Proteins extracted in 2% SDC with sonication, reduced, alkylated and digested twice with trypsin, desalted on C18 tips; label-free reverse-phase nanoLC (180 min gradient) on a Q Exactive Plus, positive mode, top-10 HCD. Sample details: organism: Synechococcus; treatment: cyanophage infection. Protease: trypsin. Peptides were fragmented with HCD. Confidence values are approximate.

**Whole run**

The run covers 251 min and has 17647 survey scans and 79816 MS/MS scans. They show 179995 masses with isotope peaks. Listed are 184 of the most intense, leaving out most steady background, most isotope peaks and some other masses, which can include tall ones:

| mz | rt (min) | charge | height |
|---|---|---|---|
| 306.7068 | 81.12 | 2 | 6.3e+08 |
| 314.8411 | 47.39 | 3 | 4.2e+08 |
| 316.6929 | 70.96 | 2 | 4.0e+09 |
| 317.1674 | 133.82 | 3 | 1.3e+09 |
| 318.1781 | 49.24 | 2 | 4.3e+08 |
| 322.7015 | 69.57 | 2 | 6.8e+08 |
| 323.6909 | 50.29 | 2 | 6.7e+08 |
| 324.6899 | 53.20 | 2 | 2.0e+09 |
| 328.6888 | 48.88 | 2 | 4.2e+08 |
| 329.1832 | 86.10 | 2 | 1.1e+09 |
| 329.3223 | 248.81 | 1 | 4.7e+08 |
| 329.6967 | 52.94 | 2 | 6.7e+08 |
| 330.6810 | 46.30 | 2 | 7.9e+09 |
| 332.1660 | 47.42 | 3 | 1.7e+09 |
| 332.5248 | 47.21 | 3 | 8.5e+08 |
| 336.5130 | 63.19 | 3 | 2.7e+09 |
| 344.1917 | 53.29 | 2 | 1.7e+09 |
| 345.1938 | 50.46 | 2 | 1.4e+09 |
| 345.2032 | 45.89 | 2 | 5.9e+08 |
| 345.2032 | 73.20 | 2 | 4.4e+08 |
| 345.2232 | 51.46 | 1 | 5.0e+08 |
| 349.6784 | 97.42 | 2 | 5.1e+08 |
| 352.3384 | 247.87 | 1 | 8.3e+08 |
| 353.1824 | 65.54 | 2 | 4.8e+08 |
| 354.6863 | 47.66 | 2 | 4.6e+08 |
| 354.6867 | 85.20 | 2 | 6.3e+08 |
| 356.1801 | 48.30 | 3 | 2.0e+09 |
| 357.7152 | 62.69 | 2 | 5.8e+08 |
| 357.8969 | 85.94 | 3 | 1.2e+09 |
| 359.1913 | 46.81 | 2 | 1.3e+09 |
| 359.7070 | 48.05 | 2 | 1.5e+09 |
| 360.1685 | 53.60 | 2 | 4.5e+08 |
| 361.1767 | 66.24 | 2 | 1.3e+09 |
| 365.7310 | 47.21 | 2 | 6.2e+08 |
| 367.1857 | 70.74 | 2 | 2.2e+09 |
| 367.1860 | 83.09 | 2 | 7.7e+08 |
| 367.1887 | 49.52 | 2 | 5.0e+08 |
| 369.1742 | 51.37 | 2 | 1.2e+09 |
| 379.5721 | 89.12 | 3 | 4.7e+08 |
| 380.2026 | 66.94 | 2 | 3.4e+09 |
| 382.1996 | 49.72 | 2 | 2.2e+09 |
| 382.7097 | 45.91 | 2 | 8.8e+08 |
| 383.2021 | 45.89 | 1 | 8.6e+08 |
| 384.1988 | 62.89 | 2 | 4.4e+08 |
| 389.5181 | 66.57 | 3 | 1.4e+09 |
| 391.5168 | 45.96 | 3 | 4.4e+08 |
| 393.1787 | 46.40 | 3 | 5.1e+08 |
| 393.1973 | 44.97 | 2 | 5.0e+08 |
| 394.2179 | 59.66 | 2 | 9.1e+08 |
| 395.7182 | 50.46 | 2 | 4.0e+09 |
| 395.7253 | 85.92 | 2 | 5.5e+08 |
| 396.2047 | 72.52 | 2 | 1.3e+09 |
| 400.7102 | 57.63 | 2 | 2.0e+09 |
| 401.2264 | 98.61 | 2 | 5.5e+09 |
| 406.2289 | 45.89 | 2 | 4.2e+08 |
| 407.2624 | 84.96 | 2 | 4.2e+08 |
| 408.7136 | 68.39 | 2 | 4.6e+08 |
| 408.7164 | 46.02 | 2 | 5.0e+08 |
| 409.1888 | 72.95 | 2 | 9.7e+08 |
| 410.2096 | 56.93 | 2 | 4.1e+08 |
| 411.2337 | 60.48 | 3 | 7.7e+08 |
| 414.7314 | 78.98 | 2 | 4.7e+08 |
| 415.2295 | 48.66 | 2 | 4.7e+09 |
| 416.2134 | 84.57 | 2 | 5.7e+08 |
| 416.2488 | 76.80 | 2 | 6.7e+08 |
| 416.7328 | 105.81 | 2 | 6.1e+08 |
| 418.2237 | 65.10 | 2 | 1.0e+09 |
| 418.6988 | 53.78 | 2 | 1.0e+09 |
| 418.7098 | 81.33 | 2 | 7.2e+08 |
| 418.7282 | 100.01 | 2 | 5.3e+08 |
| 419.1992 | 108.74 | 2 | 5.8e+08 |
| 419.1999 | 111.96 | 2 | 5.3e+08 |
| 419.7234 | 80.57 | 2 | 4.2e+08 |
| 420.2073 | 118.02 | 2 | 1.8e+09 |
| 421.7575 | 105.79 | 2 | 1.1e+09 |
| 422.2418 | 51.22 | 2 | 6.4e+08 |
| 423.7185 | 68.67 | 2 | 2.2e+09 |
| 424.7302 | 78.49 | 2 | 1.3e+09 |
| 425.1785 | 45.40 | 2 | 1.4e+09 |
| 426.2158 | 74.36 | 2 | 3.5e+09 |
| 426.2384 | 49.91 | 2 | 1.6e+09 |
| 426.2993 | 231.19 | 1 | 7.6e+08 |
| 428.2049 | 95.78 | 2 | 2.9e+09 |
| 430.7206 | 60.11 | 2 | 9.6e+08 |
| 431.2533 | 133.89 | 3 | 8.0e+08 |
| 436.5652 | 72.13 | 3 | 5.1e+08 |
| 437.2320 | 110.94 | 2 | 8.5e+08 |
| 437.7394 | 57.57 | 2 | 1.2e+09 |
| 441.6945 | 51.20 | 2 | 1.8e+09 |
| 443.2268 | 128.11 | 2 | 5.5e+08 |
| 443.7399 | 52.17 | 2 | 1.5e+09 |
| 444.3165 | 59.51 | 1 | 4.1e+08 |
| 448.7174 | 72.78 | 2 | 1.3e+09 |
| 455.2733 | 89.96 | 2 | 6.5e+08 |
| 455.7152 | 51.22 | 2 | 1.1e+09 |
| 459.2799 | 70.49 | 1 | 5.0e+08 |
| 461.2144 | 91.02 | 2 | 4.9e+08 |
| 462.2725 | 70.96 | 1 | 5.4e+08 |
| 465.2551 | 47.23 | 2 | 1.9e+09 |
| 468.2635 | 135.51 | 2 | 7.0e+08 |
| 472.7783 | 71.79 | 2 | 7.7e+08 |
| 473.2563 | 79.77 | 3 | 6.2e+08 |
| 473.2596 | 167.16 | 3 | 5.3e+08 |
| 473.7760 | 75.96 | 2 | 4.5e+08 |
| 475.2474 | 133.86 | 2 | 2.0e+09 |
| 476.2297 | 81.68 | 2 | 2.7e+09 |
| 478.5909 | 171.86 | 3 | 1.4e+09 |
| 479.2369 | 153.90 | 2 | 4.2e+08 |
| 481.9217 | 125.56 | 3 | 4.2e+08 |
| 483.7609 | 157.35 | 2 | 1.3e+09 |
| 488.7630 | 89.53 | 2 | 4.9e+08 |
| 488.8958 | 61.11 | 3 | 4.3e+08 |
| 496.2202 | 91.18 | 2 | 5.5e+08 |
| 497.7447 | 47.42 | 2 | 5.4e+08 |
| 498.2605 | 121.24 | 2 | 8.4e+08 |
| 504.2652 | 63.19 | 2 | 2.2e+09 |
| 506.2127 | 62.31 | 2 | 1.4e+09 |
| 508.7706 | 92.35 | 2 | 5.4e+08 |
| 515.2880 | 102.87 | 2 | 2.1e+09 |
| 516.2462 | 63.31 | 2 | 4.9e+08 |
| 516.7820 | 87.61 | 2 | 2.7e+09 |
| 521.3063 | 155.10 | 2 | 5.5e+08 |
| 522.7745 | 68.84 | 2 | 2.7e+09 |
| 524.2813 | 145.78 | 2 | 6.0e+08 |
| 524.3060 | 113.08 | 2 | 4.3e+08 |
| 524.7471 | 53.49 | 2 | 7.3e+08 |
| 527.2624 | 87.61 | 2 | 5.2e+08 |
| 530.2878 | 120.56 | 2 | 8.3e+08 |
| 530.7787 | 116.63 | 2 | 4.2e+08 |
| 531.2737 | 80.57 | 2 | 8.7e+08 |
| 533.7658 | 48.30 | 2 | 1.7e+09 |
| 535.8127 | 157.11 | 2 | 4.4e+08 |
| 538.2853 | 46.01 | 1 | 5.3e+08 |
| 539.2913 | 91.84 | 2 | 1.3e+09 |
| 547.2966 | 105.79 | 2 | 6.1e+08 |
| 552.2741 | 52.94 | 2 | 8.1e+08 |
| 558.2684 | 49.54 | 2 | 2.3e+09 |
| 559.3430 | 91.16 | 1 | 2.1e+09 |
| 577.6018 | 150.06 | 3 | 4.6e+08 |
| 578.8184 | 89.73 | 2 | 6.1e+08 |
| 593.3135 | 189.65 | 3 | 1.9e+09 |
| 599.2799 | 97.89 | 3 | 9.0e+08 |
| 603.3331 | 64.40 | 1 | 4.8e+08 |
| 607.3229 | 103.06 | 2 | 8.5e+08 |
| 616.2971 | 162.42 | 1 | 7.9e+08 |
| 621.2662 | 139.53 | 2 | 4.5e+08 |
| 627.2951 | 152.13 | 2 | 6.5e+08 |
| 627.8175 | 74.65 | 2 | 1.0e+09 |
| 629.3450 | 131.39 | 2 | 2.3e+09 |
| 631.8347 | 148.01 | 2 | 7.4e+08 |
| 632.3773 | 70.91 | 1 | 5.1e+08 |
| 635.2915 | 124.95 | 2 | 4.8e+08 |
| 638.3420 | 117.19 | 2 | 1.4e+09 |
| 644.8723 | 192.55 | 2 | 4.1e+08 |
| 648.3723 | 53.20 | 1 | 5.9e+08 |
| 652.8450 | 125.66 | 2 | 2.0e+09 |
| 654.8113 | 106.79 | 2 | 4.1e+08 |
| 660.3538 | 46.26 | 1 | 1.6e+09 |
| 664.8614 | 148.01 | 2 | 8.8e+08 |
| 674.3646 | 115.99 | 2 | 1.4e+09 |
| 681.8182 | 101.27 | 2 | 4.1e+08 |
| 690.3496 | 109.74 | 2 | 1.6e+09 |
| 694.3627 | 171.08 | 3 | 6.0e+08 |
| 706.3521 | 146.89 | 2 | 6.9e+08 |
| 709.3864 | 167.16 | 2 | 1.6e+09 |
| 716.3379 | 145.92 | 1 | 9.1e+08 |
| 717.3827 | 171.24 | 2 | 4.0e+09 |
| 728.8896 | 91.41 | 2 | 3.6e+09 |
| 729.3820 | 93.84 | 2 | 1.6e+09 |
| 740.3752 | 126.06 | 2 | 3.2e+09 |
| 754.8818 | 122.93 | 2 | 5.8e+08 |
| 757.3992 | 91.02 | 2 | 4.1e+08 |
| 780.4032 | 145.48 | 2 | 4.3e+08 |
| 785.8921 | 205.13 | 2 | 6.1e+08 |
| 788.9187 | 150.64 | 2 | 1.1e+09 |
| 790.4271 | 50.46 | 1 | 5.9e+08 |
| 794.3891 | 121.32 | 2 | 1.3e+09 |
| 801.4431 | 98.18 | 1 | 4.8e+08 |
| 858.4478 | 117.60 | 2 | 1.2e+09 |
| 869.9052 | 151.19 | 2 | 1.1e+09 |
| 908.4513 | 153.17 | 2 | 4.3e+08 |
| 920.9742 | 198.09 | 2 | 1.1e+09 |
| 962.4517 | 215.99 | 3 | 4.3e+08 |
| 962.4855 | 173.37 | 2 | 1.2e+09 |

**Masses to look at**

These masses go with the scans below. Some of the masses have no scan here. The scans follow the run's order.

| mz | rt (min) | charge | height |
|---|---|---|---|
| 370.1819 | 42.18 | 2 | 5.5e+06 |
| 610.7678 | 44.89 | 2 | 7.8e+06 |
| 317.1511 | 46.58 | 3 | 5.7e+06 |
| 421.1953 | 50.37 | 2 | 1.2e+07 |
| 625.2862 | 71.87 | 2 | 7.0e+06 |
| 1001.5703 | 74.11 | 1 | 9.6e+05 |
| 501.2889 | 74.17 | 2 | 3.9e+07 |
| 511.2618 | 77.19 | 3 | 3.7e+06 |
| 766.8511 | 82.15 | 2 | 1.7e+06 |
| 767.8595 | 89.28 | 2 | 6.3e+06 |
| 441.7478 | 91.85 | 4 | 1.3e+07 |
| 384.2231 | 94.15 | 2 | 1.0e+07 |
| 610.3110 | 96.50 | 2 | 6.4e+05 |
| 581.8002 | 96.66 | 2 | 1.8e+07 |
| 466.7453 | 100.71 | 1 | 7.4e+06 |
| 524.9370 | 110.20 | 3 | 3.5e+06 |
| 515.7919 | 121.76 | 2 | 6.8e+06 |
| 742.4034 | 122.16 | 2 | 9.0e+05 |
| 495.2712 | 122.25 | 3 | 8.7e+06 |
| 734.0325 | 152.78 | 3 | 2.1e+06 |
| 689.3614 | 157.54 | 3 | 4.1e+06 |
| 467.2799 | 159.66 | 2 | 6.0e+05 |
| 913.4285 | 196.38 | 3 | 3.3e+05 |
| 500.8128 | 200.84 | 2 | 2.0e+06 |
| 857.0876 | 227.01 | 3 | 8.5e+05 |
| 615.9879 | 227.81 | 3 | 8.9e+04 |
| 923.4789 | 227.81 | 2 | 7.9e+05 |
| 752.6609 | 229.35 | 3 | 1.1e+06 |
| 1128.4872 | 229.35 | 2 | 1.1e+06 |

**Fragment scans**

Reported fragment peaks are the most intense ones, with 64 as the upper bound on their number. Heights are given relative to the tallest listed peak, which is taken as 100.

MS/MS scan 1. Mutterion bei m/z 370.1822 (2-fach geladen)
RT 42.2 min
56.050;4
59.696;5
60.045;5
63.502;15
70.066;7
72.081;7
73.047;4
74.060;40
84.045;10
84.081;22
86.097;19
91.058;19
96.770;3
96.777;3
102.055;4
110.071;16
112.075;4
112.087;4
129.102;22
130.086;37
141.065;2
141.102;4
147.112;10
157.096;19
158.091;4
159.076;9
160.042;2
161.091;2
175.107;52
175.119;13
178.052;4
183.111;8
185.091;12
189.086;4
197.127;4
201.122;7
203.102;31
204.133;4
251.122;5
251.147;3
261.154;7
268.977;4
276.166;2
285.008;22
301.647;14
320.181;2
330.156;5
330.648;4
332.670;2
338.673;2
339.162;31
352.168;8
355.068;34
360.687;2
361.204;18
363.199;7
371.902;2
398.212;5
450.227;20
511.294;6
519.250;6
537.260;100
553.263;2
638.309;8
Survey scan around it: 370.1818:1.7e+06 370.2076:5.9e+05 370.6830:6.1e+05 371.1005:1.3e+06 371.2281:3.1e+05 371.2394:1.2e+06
ID: TTSSSTR
Confidence: 0.99
Identified fragments:
60.045 S immonium
74.060 a1
112.087 R-NH3 immonium
158.091 y1-NH3
175.107 a2
175.119 y1
185.091 b2-H2O
203.102 b2
276.166 y2
363.199 y3
450.227 y4
519.250 y5-H2O
537.260 y5
638.309 y6

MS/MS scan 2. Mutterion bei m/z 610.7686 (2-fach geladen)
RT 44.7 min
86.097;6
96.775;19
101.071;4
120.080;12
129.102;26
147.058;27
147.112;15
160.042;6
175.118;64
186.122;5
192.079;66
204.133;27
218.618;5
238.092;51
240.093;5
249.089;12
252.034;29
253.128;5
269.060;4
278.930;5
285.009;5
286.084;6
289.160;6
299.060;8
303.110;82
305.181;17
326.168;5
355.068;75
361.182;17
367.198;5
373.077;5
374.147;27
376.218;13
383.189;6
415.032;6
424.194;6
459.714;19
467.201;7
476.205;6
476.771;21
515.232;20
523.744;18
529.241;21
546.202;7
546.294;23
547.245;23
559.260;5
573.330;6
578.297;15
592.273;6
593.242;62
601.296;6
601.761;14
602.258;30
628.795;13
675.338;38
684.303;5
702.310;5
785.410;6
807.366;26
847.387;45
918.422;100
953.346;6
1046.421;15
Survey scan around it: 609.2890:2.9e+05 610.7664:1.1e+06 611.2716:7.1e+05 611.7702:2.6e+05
ID: none found

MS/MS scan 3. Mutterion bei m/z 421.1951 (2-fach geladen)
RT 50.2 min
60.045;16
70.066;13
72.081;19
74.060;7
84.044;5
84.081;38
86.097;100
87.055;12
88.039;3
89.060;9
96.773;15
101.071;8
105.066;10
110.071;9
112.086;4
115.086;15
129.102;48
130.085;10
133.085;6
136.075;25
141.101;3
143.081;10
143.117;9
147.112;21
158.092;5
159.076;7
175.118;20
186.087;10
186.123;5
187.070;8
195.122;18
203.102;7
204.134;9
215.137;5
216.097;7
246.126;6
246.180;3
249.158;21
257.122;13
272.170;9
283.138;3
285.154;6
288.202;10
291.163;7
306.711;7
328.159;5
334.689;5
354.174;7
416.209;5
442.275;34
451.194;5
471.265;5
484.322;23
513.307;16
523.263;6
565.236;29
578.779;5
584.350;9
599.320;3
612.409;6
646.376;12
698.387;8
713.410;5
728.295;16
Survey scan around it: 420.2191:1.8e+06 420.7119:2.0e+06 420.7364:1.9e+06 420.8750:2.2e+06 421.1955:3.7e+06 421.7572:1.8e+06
ID: IYNC(cam)SGK
Confidence: 0.99
Identified fragments:
60.045 S immonium
84.081 K-NH3 immonium
86.097 L/I immonium
87.055 N immonium
129.102 y1-H2O
130.085 y1-NH3
136.075 Y immonium
147.112 y1
186.123 y2-H2O
204.134 y2
249.158 a2
291.163 y3
451.194 y4
565.236 y5
728.295 y6

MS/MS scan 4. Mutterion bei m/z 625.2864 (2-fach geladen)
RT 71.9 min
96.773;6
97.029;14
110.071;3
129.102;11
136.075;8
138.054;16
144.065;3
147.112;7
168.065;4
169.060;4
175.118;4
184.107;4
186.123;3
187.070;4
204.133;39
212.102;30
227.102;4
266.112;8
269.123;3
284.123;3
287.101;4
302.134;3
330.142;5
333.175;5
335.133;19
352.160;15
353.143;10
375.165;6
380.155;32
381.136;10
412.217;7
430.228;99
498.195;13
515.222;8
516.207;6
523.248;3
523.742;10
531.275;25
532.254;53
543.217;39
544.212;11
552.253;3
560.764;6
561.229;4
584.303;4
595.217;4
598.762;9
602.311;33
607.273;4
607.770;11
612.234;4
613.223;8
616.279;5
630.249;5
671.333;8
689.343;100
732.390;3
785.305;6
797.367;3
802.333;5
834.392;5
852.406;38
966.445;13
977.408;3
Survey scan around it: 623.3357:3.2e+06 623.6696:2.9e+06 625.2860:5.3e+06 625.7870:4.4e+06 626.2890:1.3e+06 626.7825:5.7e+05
ID: EGPNYSATPEGK
Confidence: 0.99
Identified fragments:
129.102 y1-H2O
136.075 Y immonium
147.112 y1
169.060 b2-H2O
184.107 int(PN-CO)
186.123 y2-H2O
187.070 b2
204.133 y2
212.102 int(PN)
227.102 int(PE)
266.112 b3-H2O
269.123 int(GPN)
284.123 b3
333.175 y3
375.165 int(PNY)
380.155 b4-H2O
381.136 b4-NH3
412.217 y4-H2O
430.228 y4
523.248 y10-H2O++
523.742 y10-NH3++
531.275 y5
532.254 y10++
543.217 b5-H2O
552.253 y11-NH3++
560.764 y11++
561.229 b5
584.303 y6-H2O
602.311 y6
616.279 precursor-H2O++
630.249 b6-H2O
671.333 y7-H2O
689.343 y7
802.333 b8-H2O
834.392 y8-H2O
852.406 y8
966.445 y9

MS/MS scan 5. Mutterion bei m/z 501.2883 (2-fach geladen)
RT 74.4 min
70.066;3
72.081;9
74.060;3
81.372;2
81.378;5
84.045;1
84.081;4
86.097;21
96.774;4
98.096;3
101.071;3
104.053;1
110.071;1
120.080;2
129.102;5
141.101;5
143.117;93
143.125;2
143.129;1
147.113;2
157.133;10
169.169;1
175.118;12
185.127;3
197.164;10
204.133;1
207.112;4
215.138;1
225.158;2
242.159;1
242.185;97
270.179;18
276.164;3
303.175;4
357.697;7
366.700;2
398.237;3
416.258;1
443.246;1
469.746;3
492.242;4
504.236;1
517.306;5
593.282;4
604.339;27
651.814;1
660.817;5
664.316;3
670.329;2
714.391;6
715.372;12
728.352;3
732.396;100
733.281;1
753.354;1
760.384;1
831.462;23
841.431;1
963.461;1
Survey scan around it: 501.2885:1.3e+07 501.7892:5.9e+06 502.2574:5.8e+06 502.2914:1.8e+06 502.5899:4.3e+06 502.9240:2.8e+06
ID: (cam)-LVQSTLQR
Confidence: 0.85
Also possible: something else (prob. 0.15)
Identified fragments:
72.081 V immonium
74.060 T immonium
84.045 Q-NH3 immonium
86.097 L/I immonium
101.071 Q immonium
143.117 a1
175.118 y1
215.138 int(TL)
242.185 a2
270.179 b2
303.175 y2
357.697 y6-H2O++
366.700 y6++
398.237 b3
416.258 y3
517.306 y4
604.339 y5
714.391 y6-H2O
715.372 y6-NH3
732.396 y6
831.462 y7

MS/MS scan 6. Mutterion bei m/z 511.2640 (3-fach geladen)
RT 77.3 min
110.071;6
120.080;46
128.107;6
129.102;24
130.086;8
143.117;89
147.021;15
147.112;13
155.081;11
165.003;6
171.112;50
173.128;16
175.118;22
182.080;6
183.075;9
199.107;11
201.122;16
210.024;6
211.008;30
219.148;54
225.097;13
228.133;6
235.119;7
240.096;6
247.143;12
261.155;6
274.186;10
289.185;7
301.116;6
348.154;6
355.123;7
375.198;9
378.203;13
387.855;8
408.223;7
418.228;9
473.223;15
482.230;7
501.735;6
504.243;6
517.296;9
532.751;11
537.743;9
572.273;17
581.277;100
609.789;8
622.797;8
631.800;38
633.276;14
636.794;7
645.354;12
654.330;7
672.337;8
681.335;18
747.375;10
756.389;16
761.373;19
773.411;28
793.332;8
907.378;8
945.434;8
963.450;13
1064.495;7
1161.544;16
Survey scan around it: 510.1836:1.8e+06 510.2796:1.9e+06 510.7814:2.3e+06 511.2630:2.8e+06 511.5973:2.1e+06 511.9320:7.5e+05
ID: AVVTPTW(ox)KEEAER
Confidence: 0.90
Identified fragments:
143.117 a2
171.112 b2
173.128 int(VT-CO)
175.118 y1
199.107 int(TP)
201.122 int(VT)
375.198 y3
473.223 y7-H2O++
482.230 y7++
504.243 y4
532.751 y8++
572.273 y9-H2O++
581.277 y9++
622.797 y10-H2O++
631.800 y10++
633.276 y5
681.335 y11++
761.373 y6
945.434 y7-H2O
963.450 y7
1064.495 y8
1161.544 y9

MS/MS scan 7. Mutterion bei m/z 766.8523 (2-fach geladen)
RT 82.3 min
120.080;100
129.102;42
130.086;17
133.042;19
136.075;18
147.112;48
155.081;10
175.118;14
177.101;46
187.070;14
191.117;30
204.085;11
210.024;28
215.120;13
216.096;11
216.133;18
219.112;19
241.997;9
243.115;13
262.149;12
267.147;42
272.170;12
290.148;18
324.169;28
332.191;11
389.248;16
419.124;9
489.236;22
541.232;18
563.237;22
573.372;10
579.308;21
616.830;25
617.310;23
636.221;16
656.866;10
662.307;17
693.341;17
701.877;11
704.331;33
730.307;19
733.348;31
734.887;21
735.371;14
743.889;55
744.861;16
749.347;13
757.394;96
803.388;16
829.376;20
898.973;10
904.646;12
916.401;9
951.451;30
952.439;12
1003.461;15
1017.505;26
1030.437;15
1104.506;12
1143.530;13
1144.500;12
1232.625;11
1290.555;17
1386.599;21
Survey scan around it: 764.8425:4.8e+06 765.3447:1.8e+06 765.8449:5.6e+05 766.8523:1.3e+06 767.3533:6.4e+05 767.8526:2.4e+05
ID: M(ox)LGE(-h2o)TAEVSGGGGGGGAK
Confidence: 0.60
Also possible: M(ox)LGET(-h2o)AEVSGGGGGGGAK (prob. 0.05); something else (prob. 0.35)
Identified fragments under the best match:
129.102 y1-H2O
130.086 y1-NH3
147.112 y1
243.115 b2-H2O
290.148 a3
332.191 y4
617.310 y9
693.341 y17++
704.331 y10
730.307 b7
803.388 y11
829.376 b8
916.401 b9
1003.461 y13
1030.437 b11
1104.506 y14
1144.500 b13
1386.599 b17

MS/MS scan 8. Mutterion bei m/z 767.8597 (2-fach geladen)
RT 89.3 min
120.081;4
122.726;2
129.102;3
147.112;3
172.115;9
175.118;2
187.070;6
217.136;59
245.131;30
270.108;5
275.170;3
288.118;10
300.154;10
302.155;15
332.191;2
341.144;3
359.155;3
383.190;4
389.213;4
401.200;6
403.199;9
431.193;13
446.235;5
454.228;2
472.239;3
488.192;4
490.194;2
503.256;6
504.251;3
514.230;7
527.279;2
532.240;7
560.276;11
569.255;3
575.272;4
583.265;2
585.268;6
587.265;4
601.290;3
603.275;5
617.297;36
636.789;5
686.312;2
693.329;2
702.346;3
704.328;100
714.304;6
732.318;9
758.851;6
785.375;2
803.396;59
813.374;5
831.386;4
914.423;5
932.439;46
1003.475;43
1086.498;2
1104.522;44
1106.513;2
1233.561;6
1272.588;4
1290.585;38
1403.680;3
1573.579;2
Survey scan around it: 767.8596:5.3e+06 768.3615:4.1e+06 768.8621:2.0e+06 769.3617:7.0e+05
ID: MLGETAEVSGGGGGGGAK
Confidence: 0.99
Identified fragments:
129.102 y1-H2O
147.112 y1
187.070 int(GE)
217.136 a2
245.131 b2
270.108 int(GET-H2O)
275.170 y3
288.118 int(GET)
300.154 int(LGE)
302.155 b3
332.191 y4
359.155 int(GETA)
389.213 y5
401.200 int(LGET)
403.199 a4
431.193 b4
446.235 y6
503.256 y7
514.230 b5-H2O
532.240 b5
560.276 y8
585.268 b6-H2O
603.275 b6
617.297 y9
636.789 y16-H2O++
686.312 y10-H2O
693.329 y17-H2O++
704.328 y10
714.304 b7-H2O
732.318 b7
758.851 precursor-H2O++
803.396 y11
813.374 b8-H2O
831.386 b8
914.423 y12-H2O
932.439 y12
1003.475 y13
1104.522 y14
1233.561 y15
1290.585 y16
1403.680 y17

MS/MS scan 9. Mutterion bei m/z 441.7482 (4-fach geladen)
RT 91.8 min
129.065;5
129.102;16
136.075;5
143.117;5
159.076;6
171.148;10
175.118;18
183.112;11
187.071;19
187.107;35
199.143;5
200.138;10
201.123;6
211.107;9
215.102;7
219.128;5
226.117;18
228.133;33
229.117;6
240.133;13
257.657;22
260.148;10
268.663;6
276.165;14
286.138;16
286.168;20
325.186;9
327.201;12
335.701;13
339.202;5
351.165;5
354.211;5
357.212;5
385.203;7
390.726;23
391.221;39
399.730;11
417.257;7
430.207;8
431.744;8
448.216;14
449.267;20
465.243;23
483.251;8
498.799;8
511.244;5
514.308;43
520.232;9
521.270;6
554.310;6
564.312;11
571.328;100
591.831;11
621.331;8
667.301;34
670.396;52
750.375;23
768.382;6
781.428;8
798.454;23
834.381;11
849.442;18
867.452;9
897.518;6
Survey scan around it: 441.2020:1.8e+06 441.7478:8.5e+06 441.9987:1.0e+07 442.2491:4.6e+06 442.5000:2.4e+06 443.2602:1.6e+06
ID: EKPQVGEVVQVGPGK(cam)R
Confidence: 0.75
Also possible: something else (prob. 0.25)
Identified fragments:
159.076 int(GE-CO)
171.148 int(VV-CO)
175.118 y1
187.071 int(GE)
199.143 int(VV)
200.138 int(QV-CO)
201.123 int(EV-CO)
211.107 int(EV-H2O)
226.117 int(PQ)
228.133 int(QV)
229.117 int(EV)
240.133 b2-H2O
257.657 y4++
286.138 int(VGE)
286.168 y5++
325.186 int(PQV)
327.201 a3
335.701 y6++
354.211 int(KPQ)
385.203 int(VGEV)
391.221 y7-NH3++
399.730 y7++
417.257 y3
449.267 y8++
465.243 b4-H2O
483.251 b4
498.799 y9++
514.308 y4
564.312 b5-H2O
571.328 y5
591.831 y11++
621.331 b6-H2O
670.396 y6
750.375 b7-H2O
768.382 b7
781.428 y7-NH3
798.454 y7
849.442 b8-H2O
867.452 b8
897.518 y8

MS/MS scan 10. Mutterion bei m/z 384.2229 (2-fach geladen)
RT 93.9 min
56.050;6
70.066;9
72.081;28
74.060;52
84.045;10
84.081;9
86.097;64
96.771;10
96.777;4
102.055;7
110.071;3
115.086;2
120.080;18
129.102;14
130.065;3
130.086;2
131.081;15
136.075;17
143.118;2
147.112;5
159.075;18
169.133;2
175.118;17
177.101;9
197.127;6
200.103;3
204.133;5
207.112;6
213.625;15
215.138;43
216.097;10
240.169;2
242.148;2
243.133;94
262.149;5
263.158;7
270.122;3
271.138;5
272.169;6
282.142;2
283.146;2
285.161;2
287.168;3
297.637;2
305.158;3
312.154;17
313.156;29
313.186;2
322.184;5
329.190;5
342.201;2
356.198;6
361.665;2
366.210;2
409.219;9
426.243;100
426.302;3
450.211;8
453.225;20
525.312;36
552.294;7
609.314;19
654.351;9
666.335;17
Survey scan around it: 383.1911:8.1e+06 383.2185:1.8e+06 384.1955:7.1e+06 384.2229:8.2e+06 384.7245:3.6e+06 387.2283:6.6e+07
ID: LEVPGPR
Confidence: 0.99
Identified fragments:
70.066 P immonium
72.081 V immonium
84.045 E-H2O immonium
86.097 L/I immonium
102.055 E immonium
169.133 int(VP-CO)
175.118 y1
197.127 int(VP)
213.625 y4++
215.138 a2
243.133 b2
263.158 y5++
272.169 y2
329.190 y3
342.201 b3
409.219 y4-NH3
426.243 y4
525.312 y5
654.351 y6

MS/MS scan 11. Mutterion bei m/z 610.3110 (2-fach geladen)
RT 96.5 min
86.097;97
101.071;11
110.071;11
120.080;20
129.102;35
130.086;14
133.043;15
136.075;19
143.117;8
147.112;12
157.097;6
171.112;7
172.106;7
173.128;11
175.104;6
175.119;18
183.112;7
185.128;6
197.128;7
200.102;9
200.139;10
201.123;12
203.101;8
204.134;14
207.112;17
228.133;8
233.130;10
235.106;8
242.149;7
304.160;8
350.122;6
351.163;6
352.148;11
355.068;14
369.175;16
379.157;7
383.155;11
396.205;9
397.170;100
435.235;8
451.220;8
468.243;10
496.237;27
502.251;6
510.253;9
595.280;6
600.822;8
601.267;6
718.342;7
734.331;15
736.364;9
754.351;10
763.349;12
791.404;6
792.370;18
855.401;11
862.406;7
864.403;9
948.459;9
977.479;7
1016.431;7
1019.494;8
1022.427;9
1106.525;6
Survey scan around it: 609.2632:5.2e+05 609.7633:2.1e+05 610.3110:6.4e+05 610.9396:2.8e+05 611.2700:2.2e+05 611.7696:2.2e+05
ID: ISAGVDSSD(cam)LAK
Confidence: 0.20
Also possible: ISAGVD(cam)SSDLAK (prob. 0.20); something else (prob. 0.60)
Identified fragments under the best match:
86.097 L/I immonium
129.102 y1-H2O
130.086 y1-NH3
147.112 y1
173.128 a2
183.112 b2-H2O
200.139 y2-H2O
201.123 b2
228.133 int(AGV)
510.253 y10++
792.370 y7
948.459 y9
1019.494 y10
1106.525 y11

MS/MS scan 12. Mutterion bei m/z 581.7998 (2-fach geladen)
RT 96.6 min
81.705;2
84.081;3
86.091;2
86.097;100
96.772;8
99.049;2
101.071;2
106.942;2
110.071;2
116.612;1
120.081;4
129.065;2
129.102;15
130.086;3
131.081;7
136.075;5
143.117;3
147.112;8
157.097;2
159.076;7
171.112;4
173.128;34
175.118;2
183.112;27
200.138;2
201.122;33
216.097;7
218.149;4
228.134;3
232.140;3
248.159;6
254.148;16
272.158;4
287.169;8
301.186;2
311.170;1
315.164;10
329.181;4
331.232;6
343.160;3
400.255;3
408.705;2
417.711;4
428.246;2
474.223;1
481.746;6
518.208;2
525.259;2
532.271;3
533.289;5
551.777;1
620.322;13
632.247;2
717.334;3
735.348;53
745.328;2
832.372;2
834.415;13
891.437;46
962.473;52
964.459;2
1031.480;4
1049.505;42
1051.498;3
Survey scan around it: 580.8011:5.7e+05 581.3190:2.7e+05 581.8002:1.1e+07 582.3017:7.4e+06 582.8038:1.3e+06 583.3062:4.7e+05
ID: ISAGVDSSDLAK
Confidence: 0.99
Identified fragments:
84.081 K-NH3 immonium
86.097 L/I immonium
101.071 int(AG-CO)
129.065 int(AG)
129.102 y1-H2O
130.086 y1-NH3
131.081 int(SA-CO)
147.112 y1
157.097 int(GV)
159.076 int(SA)
173.128 a2
183.112 b2-H2O
200.138 y2-H2O
201.122 b2
216.097 int(SAG)
218.149 y2
228.134 int(AGV)
254.148 b3-H2O
272.158 b3
301.186 a4
311.170 b4-H2O
315.164 int(SAGV)
329.181 b4
331.232 y3
343.160 int(AGVD)
400.255 a5
408.705 y8-H2O++
417.711 y8++
428.246 b5
481.746 y10++
525.259 y11++
533.289 y5
620.322 y6
717.334 b8
735.348 y7
832.372 b9
834.415 y8
891.437 y9
962.473 y10
1049.505 y11

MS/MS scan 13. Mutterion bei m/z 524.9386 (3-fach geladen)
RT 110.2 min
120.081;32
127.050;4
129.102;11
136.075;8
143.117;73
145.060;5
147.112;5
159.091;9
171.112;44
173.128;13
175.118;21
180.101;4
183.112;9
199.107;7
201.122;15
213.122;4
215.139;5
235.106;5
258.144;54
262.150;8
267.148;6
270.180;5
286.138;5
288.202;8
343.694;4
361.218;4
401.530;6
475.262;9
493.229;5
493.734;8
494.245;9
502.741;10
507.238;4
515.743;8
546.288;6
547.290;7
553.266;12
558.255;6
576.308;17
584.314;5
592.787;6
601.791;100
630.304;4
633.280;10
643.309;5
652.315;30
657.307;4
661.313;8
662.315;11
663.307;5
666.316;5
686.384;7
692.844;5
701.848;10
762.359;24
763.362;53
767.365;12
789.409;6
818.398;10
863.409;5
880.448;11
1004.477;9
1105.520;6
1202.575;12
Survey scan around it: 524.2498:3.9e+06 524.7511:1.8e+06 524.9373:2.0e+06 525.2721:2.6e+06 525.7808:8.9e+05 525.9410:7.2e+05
Against scan 6, the neutral mass is about 41.02 Da heavier. The peaks in common include scan 6's b2, y1 and y5. Shifted by that mass, divided by the ion's charge: scan 6's y7 to 1004.477, y7++ to 502.741, y8 to 1105.520, y8++ to 553.266, y9 to 1202.575.
ID: AVVTPTWK(cam)EEAER
Confidence: 0.85
Also possible: something else (prob. 0.15)
Identified fragments:
143.117 a2
159.091 W immonium
171.112 b2
173.128 int(VT-CO)
175.118 y1
183.112 int(VT-H2O)
199.107 int(TP)
201.122 int(VT)
270.180 b3
493.734 y7-H2O++
502.741 y7++
553.266 y8++
592.787 y9-H2O++
601.791 y9++
633.280 y5
643.309 y10-H2O++
652.315 y10++
692.844 y11-H2O++
701.848 y11++
818.398 y6
1004.477 y7
1105.520 y8
1202.575 y9

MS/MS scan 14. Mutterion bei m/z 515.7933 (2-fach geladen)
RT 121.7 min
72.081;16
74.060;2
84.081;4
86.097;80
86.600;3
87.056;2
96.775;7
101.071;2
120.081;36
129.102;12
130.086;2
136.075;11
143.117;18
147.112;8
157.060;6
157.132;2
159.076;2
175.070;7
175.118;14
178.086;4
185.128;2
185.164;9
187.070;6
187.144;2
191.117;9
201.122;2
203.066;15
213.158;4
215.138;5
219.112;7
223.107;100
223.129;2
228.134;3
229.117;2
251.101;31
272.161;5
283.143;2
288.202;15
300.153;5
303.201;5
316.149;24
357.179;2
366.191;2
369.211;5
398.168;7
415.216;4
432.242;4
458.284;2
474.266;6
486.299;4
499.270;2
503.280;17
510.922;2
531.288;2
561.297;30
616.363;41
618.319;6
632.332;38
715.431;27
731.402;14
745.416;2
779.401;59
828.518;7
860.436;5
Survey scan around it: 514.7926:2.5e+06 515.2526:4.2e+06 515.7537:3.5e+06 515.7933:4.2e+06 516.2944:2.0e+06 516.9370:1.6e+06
ID: SDLVIAEGVK
Confidence: 0.99
Identified fragments:
72.081 V immonium
84.081 K-NH3 immonium
86.097 L/I immonium
129.102 y1-H2O
130.086 y1-NH3
147.112 y1
175.070 a2
203.066 b2
303.201 y3
316.149 b3
415.216 b4
432.242 y4
503.280 y5
616.363 y6
715.431 y7
828.518 y8

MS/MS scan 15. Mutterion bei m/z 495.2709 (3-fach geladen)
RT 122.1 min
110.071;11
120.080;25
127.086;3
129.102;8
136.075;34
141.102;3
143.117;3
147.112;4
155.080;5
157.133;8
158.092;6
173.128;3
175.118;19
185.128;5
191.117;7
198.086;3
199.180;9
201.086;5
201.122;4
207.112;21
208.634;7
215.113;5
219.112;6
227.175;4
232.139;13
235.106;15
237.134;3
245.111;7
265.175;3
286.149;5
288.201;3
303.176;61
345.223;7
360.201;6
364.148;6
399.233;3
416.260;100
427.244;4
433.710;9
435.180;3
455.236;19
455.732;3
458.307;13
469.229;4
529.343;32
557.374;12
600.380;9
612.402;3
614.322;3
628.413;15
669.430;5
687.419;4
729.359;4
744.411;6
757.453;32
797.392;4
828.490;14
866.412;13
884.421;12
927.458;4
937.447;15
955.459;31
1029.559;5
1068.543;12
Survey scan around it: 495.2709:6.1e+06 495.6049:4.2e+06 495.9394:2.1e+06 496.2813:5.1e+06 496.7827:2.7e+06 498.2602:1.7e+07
ID: YGATYAVLDILQR at M+1
Confidence: 0.85
Also possible: something else (prob. 0.15)
Identified fragments:
136.075 Y immonium
158.092 y1-NH3
175.118 y1
199.180 int(IL-CO)
207.112 int(YA-CO)
208.634 y3++
227.175 int(IL)
235.106 int(YA)
265.175 y4++
286.149 y2-NH3
303.176 y2
399.233 y3-NH3
416.260 y3
529.343 y4
757.453 y6

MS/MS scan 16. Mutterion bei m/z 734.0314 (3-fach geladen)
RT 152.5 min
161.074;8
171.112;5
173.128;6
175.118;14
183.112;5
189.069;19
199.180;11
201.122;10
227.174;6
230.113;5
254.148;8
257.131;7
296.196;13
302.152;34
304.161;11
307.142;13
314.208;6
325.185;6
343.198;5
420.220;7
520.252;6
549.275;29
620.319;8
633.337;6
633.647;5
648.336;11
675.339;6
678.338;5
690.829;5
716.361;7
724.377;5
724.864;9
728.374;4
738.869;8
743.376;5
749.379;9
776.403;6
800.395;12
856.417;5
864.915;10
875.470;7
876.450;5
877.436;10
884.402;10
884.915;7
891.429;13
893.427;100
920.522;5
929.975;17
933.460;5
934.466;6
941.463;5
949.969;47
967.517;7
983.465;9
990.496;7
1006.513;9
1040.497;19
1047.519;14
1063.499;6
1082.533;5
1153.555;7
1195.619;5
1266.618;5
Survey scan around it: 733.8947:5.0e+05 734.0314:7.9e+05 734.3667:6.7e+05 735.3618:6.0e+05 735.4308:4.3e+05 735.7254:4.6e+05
ID: GMIIGENNRPQDLEINVC(cam)K
Confidence: 0.99
Identified fragments:
161.074 a2
171.112 int(IG)
189.069 b2
199.180 int(II-CO)
227.174 int(II)
302.152 b3
307.142 y2
520.252 y4
633.337 y5
633.647 y16+++
743.376 y12++
800.395 y13++
864.915 y14++
875.470 y7
884.915 y15-NH3++
893.427 y15++
941.463 y16-NH3++
949.969 y16++
990.496 y8
1006.513 y17++
1082.533 b10

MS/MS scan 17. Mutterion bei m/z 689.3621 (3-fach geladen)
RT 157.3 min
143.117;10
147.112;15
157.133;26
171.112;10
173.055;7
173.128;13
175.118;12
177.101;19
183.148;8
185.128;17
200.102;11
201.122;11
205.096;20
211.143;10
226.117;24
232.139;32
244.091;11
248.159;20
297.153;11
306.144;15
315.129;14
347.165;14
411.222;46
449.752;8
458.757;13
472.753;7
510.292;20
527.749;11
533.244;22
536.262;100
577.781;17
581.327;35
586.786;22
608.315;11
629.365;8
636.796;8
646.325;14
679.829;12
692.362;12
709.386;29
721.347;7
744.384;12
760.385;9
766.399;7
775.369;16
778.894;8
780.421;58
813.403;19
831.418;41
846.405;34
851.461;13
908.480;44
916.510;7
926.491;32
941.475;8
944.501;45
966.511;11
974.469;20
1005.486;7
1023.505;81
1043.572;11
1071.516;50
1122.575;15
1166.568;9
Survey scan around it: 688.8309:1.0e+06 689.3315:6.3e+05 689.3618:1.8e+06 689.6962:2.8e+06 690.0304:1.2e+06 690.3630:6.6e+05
ID: ALTSK(cm)ADSLVNGAAQAVYTK
Confidence: 0.65
Also possible: something else (prob. 0.35)
Identified fragments:
147.112 y1
157.133 a2
185.128 b2
200.102 int(GAA)
248.159 y2
411.222 y3
510.292 y4
581.327 y5
608.315 b12++
692.362 y6-NH3
709.386 y6
778.894 b16++
780.421 y7
851.461 y8
908.480 y9
941.475 y18++

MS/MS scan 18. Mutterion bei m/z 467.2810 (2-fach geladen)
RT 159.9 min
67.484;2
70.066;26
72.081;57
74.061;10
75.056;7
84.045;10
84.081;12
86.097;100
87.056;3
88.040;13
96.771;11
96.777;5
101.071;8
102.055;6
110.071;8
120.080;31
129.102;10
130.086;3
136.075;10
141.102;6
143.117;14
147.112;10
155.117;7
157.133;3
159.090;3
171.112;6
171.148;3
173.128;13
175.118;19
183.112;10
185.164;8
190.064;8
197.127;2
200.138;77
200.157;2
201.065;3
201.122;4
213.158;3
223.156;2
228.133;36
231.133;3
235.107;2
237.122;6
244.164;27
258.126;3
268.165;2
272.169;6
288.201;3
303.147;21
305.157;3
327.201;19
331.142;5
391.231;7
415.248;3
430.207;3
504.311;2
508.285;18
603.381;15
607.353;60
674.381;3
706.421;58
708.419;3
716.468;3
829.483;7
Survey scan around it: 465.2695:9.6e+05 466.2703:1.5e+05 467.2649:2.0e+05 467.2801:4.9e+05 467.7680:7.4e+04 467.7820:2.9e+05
ID: NLVVSVFR
Confidence: 0.90
Identified fragments:
72.081 V immonium
86.097 L/I immonium
87.056 a1
120.080 F immonium
175.118 y1
185.164 int(LV-CO)
200.138 a2
213.158 int(LV)
228.133 b2
305.157 y2-NH3
327.201 b3
508.285 y4
607.353 y5
706.421 y6

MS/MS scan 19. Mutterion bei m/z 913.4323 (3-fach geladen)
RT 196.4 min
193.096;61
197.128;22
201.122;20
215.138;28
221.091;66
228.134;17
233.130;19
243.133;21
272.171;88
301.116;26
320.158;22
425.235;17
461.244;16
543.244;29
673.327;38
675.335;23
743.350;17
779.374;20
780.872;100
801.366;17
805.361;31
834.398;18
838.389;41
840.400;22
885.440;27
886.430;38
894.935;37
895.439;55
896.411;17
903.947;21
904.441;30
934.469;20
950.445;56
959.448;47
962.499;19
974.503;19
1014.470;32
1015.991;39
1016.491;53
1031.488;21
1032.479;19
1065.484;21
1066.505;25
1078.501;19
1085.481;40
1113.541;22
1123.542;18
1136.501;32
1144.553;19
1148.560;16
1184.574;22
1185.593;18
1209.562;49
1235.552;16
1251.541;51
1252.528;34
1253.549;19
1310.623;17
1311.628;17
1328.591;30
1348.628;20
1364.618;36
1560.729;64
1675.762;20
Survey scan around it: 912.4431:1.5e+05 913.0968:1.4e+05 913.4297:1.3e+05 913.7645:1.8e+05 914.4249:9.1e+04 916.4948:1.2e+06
ID: GYVGDNTLELDPVIDADGNHSFNFK at M+1
Confidence: 0.99
Identified fragments:
193.096 a2
197.128 int(PV)
215.138 int(TL)
221.091 b2
243.133 int(LE)
320.158 b3
425.235 int(LDPV)
779.374 y6
780.872 y14++
838.389 y15++
886.430 y16-NH3++
894.935 y16++
895.439 y16++ iso1
950.445 y8
959.448 y17++
1015.991 y18++
1016.491 y18++ iso1
1065.484 y9
1066.505 y19++
1123.542 y20++
1136.501 y10
1209.562 y22++
1251.541 y11
1364.618 y12
1560.729 y14
1675.762 y15

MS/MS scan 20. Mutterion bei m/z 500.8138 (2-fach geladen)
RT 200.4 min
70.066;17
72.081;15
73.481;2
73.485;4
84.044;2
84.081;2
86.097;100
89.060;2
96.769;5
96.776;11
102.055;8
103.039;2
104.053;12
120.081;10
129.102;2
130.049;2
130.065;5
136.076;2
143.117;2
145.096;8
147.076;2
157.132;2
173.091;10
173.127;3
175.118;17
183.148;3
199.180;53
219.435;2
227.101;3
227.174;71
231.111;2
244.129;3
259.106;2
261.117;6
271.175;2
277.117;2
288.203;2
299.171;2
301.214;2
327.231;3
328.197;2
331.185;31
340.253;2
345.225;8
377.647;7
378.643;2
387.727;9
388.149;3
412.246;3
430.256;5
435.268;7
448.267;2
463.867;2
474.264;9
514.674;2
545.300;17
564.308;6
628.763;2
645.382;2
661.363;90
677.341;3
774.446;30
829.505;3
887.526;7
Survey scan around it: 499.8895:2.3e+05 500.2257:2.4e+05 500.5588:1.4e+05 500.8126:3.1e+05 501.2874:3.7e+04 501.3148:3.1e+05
ID: LLLPEFIR
Confidence: 0.99
Identified fragments:
70.066 P immonium
84.044 E-H2O immonium
86.097 L/I immonium
102.055 E immonium
120.081 F immonium
175.118 y1
199.180 a2
227.101 int(PE)
227.174 b2
259.106 int(EF-H2O)
271.175 y2-NH3
277.117 int(EF)
288.203 y2
331.185 y5++
340.253 b3
387.727 y6++
435.268 y3
564.308 y4
661.363 y5
774.446 y6
887.526 y7

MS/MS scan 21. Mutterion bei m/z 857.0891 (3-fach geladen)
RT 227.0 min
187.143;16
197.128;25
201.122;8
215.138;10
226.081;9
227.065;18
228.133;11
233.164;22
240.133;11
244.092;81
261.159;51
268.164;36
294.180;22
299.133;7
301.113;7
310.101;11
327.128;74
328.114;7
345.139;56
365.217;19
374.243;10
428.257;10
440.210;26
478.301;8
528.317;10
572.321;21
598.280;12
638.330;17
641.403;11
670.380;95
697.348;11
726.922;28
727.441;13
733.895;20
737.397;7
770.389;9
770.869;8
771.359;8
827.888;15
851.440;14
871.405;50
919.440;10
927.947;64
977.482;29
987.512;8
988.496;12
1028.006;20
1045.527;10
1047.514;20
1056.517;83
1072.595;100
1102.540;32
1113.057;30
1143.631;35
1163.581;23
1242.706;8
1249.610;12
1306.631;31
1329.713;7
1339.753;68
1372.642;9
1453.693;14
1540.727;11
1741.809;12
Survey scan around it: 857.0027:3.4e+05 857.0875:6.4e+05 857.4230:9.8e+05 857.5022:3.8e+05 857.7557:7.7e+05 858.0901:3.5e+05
ID: DQTLGTVLSNSFGFGGHNVC(cam)LAFK
Confidence: 0.99
Identified fragments:
187.143 int(TL-CO)
197.128 int(TL-H2O)
201.122 int(TV)
215.138 int(TL)
226.081 b2-H2O
227.065 b2-NH3
244.092 b2
294.180 y2
327.128 b3-H2O
328.114 b3-NH3
345.139 b3
365.217 y3
440.210 b4-H2O
478.301 y4
598.280 b6-H2O
638.330 y5
697.348 b7-H2O
737.397 y6
770.869 y14++
827.888 y15++
851.440 y7
871.405 y16++
919.440 y17-NH3++
927.947 y17++
977.482 y18++
988.496 y8
1028.006 y19++
1045.527 y9
1047.514 y20-H2O++
1056.517 y20++
1102.540 y10
1113.057 y21++
1163.581 y22++
1249.610 y11
1306.631 y12
1453.693 y13
1540.727 y14
1741.809 y16

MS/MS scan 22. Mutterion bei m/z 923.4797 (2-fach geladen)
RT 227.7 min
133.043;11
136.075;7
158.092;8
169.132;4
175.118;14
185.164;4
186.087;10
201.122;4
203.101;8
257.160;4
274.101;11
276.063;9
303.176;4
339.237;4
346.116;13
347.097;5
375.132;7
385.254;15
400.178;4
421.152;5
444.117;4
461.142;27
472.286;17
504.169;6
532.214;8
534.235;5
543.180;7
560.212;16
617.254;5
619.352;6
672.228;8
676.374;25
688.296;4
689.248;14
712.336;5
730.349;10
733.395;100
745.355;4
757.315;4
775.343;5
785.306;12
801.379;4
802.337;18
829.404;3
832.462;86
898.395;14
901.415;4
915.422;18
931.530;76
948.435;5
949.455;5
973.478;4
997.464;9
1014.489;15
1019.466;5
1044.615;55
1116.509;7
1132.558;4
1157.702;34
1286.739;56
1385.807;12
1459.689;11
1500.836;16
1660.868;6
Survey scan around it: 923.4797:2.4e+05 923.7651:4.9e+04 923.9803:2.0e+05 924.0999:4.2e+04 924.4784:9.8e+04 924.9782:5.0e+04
ID: NAC(cam)DVELLVVGGFSPLR
Confidence: 0.99
Identified fragments:
133.043 C(cam) immonium
158.092 a2
175.118 y1
186.087 b2
276.063 int(C(cam)D)
346.116 b3
375.132 int(C(cam)DV)
385.254 y3
444.117 b4-NH3
461.142 b4
472.286 y4
504.169 int(C(cam)DVE)
532.214 a5
543.180 b5-NH3
560.212 b5
619.352 y5
672.228 b6-NH3
676.374 y6
689.248 b6
733.395 y7
785.306 b7-NH3
802.337 b7
832.462 y8
898.395 b8-NH3
915.422 b8
931.530 y9
997.464 b9-NH3
1014.489 b9
1044.615 y10
1157.702 y11
1286.739 y12
1385.807 y13
1500.836 y14
1660.868 y15

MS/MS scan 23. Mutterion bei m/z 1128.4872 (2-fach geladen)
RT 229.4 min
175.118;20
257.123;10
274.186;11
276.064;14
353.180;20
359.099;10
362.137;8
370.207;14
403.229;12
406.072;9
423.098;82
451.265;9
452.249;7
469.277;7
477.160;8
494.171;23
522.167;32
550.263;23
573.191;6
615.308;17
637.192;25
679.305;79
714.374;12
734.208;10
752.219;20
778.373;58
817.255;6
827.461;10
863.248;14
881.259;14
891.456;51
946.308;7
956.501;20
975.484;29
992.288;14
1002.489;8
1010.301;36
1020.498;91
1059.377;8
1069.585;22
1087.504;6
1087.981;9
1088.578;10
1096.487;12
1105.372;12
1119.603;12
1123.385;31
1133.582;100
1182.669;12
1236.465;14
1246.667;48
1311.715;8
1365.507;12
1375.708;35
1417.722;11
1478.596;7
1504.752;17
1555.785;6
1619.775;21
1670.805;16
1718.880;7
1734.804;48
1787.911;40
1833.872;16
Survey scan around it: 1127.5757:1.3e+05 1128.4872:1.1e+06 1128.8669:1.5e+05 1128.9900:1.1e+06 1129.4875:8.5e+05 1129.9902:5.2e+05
ID: C(cam)DM(ox)VDDEEIIELVEM(ox)EVR
Confidence: 0.99
Identified fragments:
175.118 y1
274.186 y2
276.064 b2
359.099 b3-CH4SO
362.137 int(DM(ox)V)
403.229 y3
423.098 b3
477.160 int(DM(ox)VD)
494.171 a4
522.167 b4
550.263 y4
573.191 b5-CH4SO
615.308 y5-CH4SO
637.192 b5
679.305 y5
714.374 y6-CH4SO
734.208 b6-H2O
752.219 b6
778.373 y6
827.461 y7-CH4SO
863.248 b7-H2O
881.259 b7
891.456 y7
946.308 b8-CH4SO
956.501 y8-CH4SO
992.288 b8-H2O
1002.489 y8-H2O
1010.301 b8
1020.498 y8
1069.585 y9-CH4SO
1096.487 precursor-CH4SO++
1105.372 b9-H2O
1123.385 b9
1133.582 y9
1182.669 y10-CH4SO
1236.465 b10
1246.667 y10
1311.715 y11-CH4SO
1365.507 b11
1375.708 y11
1478.596 b12
1504.752 y12
1555.785 y13-CH4SO
1619.775 y13
1670.805 y14-CH4SO
1734.804 y14
1833.872 y15

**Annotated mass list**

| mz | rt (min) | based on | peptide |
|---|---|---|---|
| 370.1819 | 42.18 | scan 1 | TTSSSTR |
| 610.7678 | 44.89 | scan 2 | unknown |
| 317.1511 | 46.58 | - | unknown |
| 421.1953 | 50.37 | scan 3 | IYNC(cam)SGK |
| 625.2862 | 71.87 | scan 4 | EGPNYSATPEGK |
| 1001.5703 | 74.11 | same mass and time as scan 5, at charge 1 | (cam)-LVQSTLQR |
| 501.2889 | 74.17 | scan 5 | (cam)-LVQSTLQR |
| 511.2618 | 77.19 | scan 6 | AVVTPTW(ox)KEEAER |
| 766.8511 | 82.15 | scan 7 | M(ox)LGE(-h2o)TAEVSGGGGGGGAK (uncertain) |
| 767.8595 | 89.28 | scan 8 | MLGETAEVSGGGGGGGAK |
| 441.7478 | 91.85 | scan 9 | EKPQVGEVVQVGPGK(cam)R (uncertain) |
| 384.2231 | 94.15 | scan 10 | LEVPGPR |
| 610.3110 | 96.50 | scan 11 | ISAGVDSSD(cam)LAK (only a guess) |
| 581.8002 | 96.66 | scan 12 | ISAGVDSSDLAK |
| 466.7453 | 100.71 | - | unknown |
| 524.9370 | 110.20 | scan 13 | AVVTPTWK(cam)EEAER |
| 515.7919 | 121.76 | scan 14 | SDLVIAEGVK |
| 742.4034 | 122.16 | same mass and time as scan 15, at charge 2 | YGATYAVLDILQR at M+1 |
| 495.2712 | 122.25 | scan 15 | YGATYAVLDILQR at M+1 |
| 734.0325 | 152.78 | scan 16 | GMIIGENNRPQDLEINVC(cam)K |
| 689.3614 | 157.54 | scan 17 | ALTSK(cm)ADSLVNGAAQAVYTK (uncertain) |
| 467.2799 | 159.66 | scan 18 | NLVVSVFR |
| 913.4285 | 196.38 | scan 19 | GYVGDNTLELDPVIDADGNHSFNFK at M+1 |
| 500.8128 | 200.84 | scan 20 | LLLPEFIR |
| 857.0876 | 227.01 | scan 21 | DQTLGTVLSNSFGFGGHNVC(cam)LAFK |
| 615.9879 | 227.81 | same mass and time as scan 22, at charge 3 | NAC(cam)DVELLVVGGFSPLR |
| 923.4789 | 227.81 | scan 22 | NAC(cam)DVELLVVGGFSPLR |
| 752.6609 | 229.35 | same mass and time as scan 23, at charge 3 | C(cam)DM(ox)VDDEEIIELVEM(ox)EVR |
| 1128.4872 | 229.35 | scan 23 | C(cam)DM(ox)VDDEEIIELVEM(ox)EVR |